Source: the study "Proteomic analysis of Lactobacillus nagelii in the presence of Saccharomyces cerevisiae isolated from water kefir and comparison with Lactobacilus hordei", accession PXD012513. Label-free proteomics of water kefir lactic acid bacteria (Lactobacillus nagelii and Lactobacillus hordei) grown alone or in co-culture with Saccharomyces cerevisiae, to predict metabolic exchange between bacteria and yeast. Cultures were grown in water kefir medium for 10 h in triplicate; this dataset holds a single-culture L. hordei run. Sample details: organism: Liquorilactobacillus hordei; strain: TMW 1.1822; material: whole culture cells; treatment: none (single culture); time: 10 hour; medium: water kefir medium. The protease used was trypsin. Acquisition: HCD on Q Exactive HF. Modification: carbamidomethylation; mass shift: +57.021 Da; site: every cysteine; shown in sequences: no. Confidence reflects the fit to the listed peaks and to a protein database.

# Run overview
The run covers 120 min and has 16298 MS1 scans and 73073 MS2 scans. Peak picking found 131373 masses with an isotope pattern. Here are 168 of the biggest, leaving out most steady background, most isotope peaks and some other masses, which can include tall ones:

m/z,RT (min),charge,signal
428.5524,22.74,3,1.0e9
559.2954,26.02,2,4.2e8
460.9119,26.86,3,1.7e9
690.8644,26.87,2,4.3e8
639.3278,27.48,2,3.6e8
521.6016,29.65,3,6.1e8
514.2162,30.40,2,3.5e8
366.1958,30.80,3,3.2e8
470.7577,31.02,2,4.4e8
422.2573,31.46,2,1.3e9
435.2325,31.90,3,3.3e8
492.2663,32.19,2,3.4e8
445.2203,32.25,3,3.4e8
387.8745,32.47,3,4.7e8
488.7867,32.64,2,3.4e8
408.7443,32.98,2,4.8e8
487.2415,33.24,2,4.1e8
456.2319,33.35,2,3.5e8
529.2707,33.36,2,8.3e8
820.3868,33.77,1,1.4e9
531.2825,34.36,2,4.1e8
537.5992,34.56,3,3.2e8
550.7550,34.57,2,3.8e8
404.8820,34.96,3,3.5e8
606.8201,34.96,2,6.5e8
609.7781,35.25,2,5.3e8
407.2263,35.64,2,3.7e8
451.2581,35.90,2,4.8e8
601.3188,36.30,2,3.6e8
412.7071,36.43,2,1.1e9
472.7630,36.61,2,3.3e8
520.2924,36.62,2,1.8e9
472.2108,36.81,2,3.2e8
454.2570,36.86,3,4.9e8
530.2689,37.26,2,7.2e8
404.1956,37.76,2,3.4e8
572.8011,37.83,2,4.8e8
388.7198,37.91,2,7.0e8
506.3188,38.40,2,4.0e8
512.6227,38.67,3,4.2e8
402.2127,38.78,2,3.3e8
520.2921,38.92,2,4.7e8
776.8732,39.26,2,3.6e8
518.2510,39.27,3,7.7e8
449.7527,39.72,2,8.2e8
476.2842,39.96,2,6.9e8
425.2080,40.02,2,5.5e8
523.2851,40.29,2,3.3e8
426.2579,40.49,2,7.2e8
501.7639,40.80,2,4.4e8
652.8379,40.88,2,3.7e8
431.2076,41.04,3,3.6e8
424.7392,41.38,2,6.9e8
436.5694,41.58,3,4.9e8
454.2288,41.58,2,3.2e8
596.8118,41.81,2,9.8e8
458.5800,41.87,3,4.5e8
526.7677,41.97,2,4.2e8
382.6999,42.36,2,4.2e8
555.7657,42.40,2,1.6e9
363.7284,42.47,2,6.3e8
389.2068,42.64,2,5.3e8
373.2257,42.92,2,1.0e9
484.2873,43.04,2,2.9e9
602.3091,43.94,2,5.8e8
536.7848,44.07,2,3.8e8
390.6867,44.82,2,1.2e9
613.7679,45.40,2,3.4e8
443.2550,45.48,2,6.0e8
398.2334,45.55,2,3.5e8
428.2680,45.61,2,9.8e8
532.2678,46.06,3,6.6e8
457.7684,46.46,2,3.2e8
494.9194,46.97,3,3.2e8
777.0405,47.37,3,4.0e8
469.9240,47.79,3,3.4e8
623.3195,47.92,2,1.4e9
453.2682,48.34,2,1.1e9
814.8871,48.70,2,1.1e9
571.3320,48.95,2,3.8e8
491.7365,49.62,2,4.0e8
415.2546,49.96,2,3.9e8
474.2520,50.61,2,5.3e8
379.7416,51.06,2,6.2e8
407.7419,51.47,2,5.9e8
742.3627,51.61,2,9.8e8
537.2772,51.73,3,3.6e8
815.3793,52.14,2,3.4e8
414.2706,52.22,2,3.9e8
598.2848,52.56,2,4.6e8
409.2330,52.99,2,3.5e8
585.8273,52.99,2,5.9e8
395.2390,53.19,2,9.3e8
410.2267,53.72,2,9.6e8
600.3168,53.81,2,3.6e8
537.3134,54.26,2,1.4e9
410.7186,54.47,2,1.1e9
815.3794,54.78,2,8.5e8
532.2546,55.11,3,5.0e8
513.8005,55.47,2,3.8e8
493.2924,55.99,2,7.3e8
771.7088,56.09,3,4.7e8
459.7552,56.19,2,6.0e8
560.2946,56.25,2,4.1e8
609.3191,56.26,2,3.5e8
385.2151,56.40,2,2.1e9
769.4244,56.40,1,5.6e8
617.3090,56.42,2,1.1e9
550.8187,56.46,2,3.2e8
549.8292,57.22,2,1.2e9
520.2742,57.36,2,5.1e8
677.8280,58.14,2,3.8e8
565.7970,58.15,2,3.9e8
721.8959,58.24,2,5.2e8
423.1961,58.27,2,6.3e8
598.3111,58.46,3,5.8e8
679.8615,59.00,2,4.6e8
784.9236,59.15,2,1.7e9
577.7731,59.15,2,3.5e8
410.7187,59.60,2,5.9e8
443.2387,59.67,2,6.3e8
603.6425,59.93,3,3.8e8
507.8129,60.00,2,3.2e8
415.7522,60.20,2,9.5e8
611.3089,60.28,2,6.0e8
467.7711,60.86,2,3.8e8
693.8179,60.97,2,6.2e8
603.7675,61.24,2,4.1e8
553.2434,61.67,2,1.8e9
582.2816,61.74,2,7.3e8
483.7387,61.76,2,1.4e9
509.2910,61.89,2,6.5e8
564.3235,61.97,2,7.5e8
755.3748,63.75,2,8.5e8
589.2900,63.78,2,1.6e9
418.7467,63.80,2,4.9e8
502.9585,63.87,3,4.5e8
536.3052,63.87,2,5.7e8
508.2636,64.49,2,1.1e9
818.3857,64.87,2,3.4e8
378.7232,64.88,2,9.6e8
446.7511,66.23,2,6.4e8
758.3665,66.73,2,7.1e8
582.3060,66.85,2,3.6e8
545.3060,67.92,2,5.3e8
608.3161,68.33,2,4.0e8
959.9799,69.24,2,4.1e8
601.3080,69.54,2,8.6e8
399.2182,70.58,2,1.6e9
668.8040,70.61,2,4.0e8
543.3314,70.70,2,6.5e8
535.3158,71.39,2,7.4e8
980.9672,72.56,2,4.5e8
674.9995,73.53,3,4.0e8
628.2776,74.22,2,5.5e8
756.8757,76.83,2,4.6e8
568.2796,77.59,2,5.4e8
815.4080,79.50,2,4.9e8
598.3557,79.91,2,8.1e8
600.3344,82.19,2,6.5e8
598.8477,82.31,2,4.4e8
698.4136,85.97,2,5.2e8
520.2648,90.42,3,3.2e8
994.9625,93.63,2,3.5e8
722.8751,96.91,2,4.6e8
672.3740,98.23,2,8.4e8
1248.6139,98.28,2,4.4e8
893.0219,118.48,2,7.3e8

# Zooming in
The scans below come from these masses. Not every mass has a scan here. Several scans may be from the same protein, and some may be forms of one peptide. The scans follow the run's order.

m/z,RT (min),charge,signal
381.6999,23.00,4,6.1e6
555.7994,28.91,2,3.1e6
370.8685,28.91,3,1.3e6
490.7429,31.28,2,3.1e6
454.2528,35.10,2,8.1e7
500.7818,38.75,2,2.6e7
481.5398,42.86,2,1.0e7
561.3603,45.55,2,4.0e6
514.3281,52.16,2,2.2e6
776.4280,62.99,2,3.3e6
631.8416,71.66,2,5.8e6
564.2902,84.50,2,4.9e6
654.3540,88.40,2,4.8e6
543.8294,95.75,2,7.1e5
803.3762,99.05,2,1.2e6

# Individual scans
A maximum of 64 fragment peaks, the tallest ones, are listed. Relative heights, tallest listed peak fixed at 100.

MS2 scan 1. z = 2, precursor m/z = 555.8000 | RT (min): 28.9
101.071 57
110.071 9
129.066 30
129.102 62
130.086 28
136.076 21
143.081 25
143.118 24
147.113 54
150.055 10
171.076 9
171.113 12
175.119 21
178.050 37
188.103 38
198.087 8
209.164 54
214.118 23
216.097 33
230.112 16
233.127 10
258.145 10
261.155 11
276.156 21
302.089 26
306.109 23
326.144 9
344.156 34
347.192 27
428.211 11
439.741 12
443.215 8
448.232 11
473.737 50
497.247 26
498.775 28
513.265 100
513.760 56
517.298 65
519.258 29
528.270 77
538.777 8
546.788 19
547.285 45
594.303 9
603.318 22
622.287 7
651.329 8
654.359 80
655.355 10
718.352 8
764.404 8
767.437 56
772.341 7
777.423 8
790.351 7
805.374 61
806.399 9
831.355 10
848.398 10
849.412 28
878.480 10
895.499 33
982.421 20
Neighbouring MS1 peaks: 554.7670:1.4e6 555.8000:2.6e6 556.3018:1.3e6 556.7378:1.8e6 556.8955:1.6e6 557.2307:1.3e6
Putative peptide: NTQIHGIAEK
Est. probability: 0.99
Protein: DNA polymerase III polC-type (BSQ49_08625, A0A3Q8C9X3, Liquorilactobacillus hordei)
Matched peaks: imm. Q = 101.071 | imm. H = 110.071 | y1-H2O = 129.102 | y1-NH3 = 130.086 | int(GI-CO) = 143.118 | y1 = 147.113 | int(GI) = 171.113 | a2 = 188.103 | b2-H2O = 198.087 | b2 = 216.097 | int(TQ) = 230.112 | y2-H2O = 258.145 | y2 = 276.156 | b3-H2O = 326.144 | b3 = 344.156 | y3 = 347.192 | y8-NH3++ = 439.741 | b9-H2O++ = 473.737 | y9++ = 498.775 | y5 = 517.298 | precursor-H2O++ = 546.788 | precursor-NH3++ = 547.285 | b5 = 594.303 | b6 = 651.329 | y6 = 654.359 | b7 = 764.404 | y7 = 767.437 | y8-NH3 = 878.480 | y8 = 895.499

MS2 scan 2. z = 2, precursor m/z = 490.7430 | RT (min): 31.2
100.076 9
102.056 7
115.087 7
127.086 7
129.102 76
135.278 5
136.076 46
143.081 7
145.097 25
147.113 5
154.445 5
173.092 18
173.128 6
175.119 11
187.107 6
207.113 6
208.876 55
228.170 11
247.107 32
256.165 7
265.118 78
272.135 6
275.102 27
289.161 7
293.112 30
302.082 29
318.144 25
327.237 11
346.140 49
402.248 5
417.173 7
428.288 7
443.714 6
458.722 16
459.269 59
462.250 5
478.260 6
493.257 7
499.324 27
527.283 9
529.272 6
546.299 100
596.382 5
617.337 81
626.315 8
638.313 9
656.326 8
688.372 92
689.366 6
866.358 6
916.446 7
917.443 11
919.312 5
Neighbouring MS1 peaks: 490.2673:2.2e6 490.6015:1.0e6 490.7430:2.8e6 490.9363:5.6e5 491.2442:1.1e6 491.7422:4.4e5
Putative peptide: EYAASGINR
Est. probability: 0.99
Protein: Gluconate:proton symporter (BSQ49_08890, A0A3S6QQC0, Liquorilactobacillus hordei)
Matched peaks: a1 = 102.056 | int(AA-CO) = 115.087 | imm. Y = 136.076 | int(AA) = 143.081 | y1 = 175.119 | a2 = 265.118 | y2-NH3 = 272.135 | b2-H2O = 275.102 | y2 = 289.161 | b2 = 293.112 | b3-H2O = 346.140 | y3 = 402.248 | b4-H2O = 417.173 | y4 = 459.269 | y5-NH3 = 529.272 | y5 = 546.299 | y6 = 617.337 | y7 = 688.372

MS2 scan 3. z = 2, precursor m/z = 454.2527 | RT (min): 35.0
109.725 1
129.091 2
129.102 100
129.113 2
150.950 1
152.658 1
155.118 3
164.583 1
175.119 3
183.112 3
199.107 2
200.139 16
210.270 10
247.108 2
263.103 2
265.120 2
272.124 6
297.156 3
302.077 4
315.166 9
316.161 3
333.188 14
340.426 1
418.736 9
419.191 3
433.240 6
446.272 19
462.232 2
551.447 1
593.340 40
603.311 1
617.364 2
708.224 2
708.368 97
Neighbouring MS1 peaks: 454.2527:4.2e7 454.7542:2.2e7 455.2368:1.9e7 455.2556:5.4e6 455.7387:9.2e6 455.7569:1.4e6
Putative peptide: AKDFITGR
Est. probability: 0.99
Protein: Large ribosomal subunit protein bL28 (rpmB, A0A3Q8C9Z9, Liquorilactobacillus hordei)
Matched peaks: imm. R = 129.113 | y1 = 175.119 | b2-NH3 = 183.112 | b2 = 200.139 | int(DF) = 263.103 | b3-H2O = 297.156 | b3 = 315.166 | y3-NH3 = 316.161 | y3 = 333.188 | y7++ = 418.736 | y4 = 446.272 | b4 = 462.232 | y5 = 593.340 | y6 = 708.368

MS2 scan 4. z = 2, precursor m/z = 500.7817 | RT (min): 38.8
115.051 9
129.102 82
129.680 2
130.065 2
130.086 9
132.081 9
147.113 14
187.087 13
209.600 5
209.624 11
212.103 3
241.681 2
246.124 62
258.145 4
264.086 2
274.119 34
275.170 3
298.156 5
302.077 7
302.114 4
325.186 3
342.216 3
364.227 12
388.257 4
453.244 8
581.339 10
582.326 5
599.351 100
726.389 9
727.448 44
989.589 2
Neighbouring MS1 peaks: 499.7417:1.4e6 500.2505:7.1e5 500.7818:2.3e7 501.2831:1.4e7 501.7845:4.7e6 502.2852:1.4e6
Putative peptide: SWKPNLQK
Est. probability: 0.99
Protein: Large ribosomal subunit protein bL28 (rpmB, A0A3Q8C9Z9, Liquorilactobacillus hordei)
Matched peaks: y1-H2O = 129.102 | y1-NH3 = 130.086 | y1 = 147.113 | int(PN) = 212.103 | a2 = 246.124 | y2-NH3 = 258.145 | b2 = 274.119 | y2 = 275.170 | b5-H2O++ = 298.156 | int(PNL) = 325.186 | y6++ = 364.227 | y3 = 388.257 | int(PNLQ) = 453.244 | y5-NH3 = 582.326 | y5 = 599.351 | b6 = 726.389 | y6 = 727.448

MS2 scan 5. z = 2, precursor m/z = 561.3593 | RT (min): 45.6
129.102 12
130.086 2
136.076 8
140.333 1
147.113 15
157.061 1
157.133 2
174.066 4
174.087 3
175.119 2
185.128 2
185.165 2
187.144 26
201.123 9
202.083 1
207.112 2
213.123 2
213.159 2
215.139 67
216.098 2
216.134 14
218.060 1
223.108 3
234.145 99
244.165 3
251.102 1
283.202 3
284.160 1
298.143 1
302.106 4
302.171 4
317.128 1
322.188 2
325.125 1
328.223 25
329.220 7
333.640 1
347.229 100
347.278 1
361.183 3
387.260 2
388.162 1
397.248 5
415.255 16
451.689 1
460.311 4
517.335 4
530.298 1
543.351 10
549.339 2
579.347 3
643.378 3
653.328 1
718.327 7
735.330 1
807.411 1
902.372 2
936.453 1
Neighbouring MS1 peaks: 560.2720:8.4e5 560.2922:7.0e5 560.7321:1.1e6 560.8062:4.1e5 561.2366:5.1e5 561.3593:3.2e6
Putative peptide: no reliable match

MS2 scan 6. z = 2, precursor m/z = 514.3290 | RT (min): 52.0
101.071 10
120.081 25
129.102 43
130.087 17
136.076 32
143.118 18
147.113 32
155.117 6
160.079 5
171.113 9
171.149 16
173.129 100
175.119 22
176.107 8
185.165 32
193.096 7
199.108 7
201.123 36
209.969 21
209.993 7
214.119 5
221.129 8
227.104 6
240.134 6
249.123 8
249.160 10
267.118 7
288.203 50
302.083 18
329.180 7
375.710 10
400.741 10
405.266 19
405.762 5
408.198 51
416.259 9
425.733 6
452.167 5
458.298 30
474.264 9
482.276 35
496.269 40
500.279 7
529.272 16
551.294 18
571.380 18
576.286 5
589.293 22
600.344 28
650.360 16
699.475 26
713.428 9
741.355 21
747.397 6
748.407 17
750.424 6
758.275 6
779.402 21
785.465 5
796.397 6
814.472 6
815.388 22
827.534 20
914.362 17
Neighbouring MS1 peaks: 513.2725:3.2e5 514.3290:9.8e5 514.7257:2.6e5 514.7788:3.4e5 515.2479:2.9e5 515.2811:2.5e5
Putative peptide: SLQKLPTLK
Est. probability: 0.99
Protein: Gluconate:proton symporter (BSQ49_08890, A0A3S6QQC0, Liquorilactobacillus hordei)
Matched peaks: imm. Q = 101.071 | y1-H2O = 129.102 | y1-NH3 = 130.087 | y1 = 147.113 | a2 = 173.129 | b2 = 201.123 | b3 = 329.180 | y7-H2O++ = 405.266 | y7-NH3++ = 405.762 | y4 = 458.298 | y5 = 571.380 | y6 = 699.475 | y7 = 827.534

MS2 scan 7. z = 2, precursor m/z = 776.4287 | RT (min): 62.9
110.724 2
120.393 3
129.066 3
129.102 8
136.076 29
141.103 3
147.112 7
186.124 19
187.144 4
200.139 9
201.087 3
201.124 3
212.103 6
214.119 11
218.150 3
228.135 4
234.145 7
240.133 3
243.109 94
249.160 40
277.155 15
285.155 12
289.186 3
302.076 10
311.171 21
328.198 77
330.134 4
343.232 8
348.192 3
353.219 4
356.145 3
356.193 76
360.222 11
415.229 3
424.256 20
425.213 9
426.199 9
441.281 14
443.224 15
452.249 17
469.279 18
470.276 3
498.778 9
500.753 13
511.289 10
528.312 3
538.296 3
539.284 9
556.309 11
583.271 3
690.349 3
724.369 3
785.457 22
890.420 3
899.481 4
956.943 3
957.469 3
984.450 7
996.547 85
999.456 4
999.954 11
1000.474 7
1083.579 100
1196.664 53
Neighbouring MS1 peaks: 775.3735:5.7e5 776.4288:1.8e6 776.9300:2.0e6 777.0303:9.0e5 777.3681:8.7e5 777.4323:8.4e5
Putative peptide: AGNIISPNPNTIAAAK
Est. probability: 0.99
Protein: Gluconate:proton symporter (BSQ49_08890, A0A3S6QQC0, Liquorilactobacillus hordei)
Matched peaks: b2 = 129.066 | y1-H2O = 129.102 | y1 = 147.112 | y2-H2O = 200.139 | y2-NH3 = 201.124 | int(PN) = 212.103 | int(AAA) = 214.119 | y2 = 218.150 | int(NI) = 228.135 | b3 = 243.109 | int(GNI) = 285.155 | y3 = 289.186 | a4 = 328.198 | b4 = 356.193 | y4 = 360.222 | a5 = 441.281 | b5-NH3 = 452.249 | b5 = 469.279 | y10++ = 498.778 | a6 = 528.312 | b6-H2O = 538.296 | b6-NH3 = 539.284 | b6 = 556.309 | y8 = 785.457 | y10 = 996.547 | y11 = 1083.579 | y12 = 1196.664

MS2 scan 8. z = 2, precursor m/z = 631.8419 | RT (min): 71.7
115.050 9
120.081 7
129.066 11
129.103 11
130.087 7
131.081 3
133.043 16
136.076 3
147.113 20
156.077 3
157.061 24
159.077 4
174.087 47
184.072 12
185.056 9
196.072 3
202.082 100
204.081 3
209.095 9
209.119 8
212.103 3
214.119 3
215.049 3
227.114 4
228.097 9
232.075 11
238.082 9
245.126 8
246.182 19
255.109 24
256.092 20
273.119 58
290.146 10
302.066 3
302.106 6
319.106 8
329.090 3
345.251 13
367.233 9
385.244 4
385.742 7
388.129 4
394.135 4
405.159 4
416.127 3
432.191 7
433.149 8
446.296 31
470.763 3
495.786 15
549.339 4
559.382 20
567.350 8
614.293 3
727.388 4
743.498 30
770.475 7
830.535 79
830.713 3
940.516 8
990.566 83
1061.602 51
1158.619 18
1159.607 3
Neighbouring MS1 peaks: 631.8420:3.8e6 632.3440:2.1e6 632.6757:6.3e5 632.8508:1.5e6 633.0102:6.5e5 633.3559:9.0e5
Putative peptide: NSACSIALTVVK
Est. probability: 0.99
Protein: DNA polymerase III polC-type (BSQ49_08625, A0A3Q8C9X3, Liquorilactobacillus hordei)
Matched peaks: y1-H2O = 129.103 | y1-NH3 = 130.087 | int(SA-CO) = 131.081 | imm. C(cam) = 133.043 | y1 = 147.113 | int(SA) = 159.077 | a2 = 174.087 | b2-H2O = 184.072 | b2-NH3 = 185.056 | b2 = 202.082 | int(AC-CO) = 204.081 | int(AC) = 232.075 | a3 = 245.126 | y2 = 246.182 | b3-H2O = 255.109 | b3-NH3 = 256.092 | b3 = 273.119 | int(SAC) = 319.106 | y3 = 345.251 | int(SIAL) = 385.244 | b4-NH3 = 416.127 | int(ACSI) = 432.191 | b4 = 433.149 | y4 = 446.296 | y9++ = 495.786 | y5 = 559.382 | y7 = 743.498 | y8 = 830.535 | y9 = 990.566 | y10 = 1061.602

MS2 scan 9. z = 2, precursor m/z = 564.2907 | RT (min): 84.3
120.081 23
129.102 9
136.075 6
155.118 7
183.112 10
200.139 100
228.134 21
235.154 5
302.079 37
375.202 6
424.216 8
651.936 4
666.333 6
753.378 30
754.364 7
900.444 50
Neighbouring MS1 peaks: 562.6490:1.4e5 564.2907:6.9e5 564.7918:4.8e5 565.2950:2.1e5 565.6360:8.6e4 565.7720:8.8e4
Putative peptide: NLFSLENYK
Est. probability: 0.99
Protein: DNA polymerase III polC-type (BSQ49_08625, A0A3Q8C9X3, Liquorilactobacillus hordei)
Matched peaks: imm. F = 120.081 | y1-H2O = 129.102 | imm. Y = 136.075 | a2 = 200.139 | b2 = 228.134 | b3 = 375.202 | y3 = 424.216 | y6 = 753.378 | y7 = 900.444

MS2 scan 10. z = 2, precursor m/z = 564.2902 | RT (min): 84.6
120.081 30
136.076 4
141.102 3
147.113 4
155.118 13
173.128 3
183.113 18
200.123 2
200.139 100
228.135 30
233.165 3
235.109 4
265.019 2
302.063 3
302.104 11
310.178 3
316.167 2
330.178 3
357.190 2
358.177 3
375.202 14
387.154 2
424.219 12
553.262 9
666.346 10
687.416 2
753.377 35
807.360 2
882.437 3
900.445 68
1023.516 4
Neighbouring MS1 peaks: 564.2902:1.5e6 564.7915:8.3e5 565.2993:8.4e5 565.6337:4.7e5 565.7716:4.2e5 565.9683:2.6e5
Same precursor as scan 9 and at about the same time. The peaks in common include scan 9's b2, b3, y3, y6 and y7.
Putative peptide: NLFSLENYK
Est. probability: 0.99
Protein: DNA polymerase III polC-type (BSQ49_08625, A0A3Q8C9X3, Liquorilactobacillus hordei)
Matched peaks: imm. F = 120.081 | imm. Y = 136.076 | y1 = 147.113 | a2 = 200.139 | b2 = 228.135 | int(FS) = 235.109 | y2 = 310.178 | b3-H2O = 357.190 | b3-NH3 = 358.177 | b3 = 375.202 | y3 = 424.219 | y4 = 553.262 | y5 = 666.346 | y6 = 753.377 | y7-H2O = 882.437 | y7 = 900.445

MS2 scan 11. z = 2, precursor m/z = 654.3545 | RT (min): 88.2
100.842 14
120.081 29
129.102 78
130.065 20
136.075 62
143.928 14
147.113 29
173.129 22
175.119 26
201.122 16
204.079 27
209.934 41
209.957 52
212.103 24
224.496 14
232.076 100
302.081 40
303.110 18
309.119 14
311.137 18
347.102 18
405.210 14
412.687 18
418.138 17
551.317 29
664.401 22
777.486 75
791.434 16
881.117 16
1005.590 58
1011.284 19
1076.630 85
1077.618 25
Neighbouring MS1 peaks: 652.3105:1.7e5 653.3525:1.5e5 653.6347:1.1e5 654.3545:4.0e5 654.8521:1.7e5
Putative peptide: ACADILLYQIK
Est. probability: 0.99
Protein: DNA polymerase III polC-type (BSQ49_08625, A0A3Q8C9X3, Liquorilactobacillus hordei)
Matched peaks: y1-H2O = 129.102 | imm. Y = 136.075 | y1 = 147.113 | a2 = 204.079 | b2 = 232.076 | b3 = 303.110 | int(CAD) = 347.102 | int(LYQ) = 405.210 | b4 = 418.138 | y4 = 551.317 | y5 = 664.401 | y6 = 777.486 | y8 = 1005.590 | y9 = 1076.630

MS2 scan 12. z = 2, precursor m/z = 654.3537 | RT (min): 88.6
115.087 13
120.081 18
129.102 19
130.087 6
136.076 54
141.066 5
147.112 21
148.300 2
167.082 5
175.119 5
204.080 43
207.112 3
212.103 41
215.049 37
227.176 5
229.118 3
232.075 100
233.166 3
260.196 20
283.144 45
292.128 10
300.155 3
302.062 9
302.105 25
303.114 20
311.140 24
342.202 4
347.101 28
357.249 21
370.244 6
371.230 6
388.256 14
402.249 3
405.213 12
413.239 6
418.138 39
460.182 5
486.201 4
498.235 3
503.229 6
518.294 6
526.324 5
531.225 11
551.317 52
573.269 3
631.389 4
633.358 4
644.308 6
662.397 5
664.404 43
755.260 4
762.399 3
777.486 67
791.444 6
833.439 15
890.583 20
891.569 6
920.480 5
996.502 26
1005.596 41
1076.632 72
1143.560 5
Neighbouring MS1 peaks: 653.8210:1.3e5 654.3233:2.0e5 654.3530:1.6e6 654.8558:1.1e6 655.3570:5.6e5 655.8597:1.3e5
The same precursor as scan 11 and at about the same time. Shared peaks include that scan's b3, b4, y1, y4, y5, y6, y8 and y9.
Putative peptide: ACADILLYQIK
Est. probability: 0.99
Protein: DNA polymerase III polC-type (BSQ49_08625, A0A3Q8C9X3, Liquorilactobacillus hordei)
Matched peaks: y1-H2O = 129.102 | y1-NH3 = 130.087 | imm. Y = 136.076 | y1 = 147.112 | a2 = 204.080 | int(IL) = 227.176 | int(DI) = 229.118 | b2 = 232.075 | y2 = 260.196 | int(YQ) = 292.128 | int(ADI) = 300.155 | b3 = 303.114 | int(DIL) = 342.202 | int(CAD) = 347.101 | y3-H2O = 370.244 | y3-NH3 = 371.230 | y3 = 388.256 | int(LYQ) = 405.213 | int(ADIL) = 413.239 | b4 = 418.138 | int(CADI) = 460.182 | a5 = 503.229 | int(LLYQ) = 518.294 | b5 = 531.225 | y4 = 551.317 | b6 = 644.308 | y5 = 664.404 | y6 = 777.486 | y8 = 1005.596 | y9 = 1076.632

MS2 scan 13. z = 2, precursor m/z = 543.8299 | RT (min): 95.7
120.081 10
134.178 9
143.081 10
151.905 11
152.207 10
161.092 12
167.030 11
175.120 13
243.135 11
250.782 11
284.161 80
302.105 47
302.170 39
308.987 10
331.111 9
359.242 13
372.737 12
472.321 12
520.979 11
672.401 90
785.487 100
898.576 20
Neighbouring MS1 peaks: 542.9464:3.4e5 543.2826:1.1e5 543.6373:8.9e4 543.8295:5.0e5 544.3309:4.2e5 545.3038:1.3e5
Putative peptide: STLLEAIAIR
Est. probability: 0.99
Protein: ABC transporter ATP-binding protein (BSQ49_01960, A0A3S6QX66, Liquorilactobacillus hordei)
Matched peaks: a2 = 161.092 | y1 = 175.120 | int(LE) = 243.135 | b3-H2O = 284.161 | b3 = 302.170 | y3 = 359.242 | y4 = 472.321 | y6 = 672.401 | y7 = 785.487 | y8 = 898.576

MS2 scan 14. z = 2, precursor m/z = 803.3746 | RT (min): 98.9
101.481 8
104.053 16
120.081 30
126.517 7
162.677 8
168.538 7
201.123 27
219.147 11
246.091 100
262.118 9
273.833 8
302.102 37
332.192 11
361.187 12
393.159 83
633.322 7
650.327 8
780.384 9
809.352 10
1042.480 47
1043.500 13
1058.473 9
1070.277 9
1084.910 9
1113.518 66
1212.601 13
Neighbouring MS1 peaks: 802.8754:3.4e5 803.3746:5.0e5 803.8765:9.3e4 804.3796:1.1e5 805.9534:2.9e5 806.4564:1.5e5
Putative peptide: MNFVAFDFETANAK selected as M+1
Est. probability: 0.99
Protein: DNA polymerase III polC-type (BSQ49_08625, A0A3Q8C9X3, Liquorilactobacillus hordei)
Matched peaks: imm. M = 104.053 | imm. F = 120.081 | y2-NH3 = 201.123 | b2 = 246.091 | int(NF) = 262.118 | y3 = 332.192 | int(NFV) = 361.187 | b3 = 393.159 | y6 = 633.322 | y7 = 780.384 | y9 = 1042.480 | y10 = 1113.518 | y11 = 1212.601

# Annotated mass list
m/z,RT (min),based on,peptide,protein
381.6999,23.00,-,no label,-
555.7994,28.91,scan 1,NTQIHGIAEK,DNA polymerase III polC-type (A0A3Q8C9X3)
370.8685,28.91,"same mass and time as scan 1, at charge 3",NTQIHGIAEK,DNA polymerase III polC-type (A0A3Q8C9X3)
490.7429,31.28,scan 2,EYAASGINR,Gluconate:proton symporter (A0A3S6QQC0)
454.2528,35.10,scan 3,AKDFITGR,rpmB
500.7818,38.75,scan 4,SWKPNLQK,rpmB
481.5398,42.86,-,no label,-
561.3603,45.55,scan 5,no label,-
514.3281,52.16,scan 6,SLQKLPTLK,Gluconate:proton symporter (A0A3S6QQC0)
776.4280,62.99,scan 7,AGNIISPNPNTIAAAK,Gluconate:proton symporter (A0A3S6QQC0)
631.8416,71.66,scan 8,NSACSIALTVVK,DNA polymerase III polC-type (A0A3Q8C9X3)
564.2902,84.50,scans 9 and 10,NLFSLENYK,DNA polymerase III polC-type (A0A3Q8C9X3)
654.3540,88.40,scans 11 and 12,ACADILLYQIK,DNA polymerase III polC-type (A0A3Q8C9X3)
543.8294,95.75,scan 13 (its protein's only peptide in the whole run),STLLEAIAIR,ABC transporter ATP-binding protein (A0A3S6QX66) (rests on one peptide)
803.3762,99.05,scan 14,MNFVAFDFETANAK selected as M+1,DNA polymerase III polC-type (A0A3Q8C9X3)

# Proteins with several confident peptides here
- Scans 1, 8, 9, 10, 11, 12 and 14: 5 peptides of DNA polymerase III polC-type (BSQ49_08625, A0A3Q8C9X3, Liquorilactobacillus hordei). These scans cover residues 1-14, 16-27, 49-58, 120-128 and 152-162 of its 176 residues.
- Scans 2, 6 and 7: 3 peptides of Gluconate:proton symporter (BSQ49_08890, A0A3S6QQC0, Liquorilactobacillus hordei). These scans cover residues 154-169, 220-228 and 285-293 of its 435 residues.
- Scans 3 and 4: 2 peptides of Large ribosomal subunit protein bL28 (rpmB, A0A3Q8C9Z9, Liquorilactobacillus hordei). These scans cover residues 2-9 and 27-34 of its 61 residues.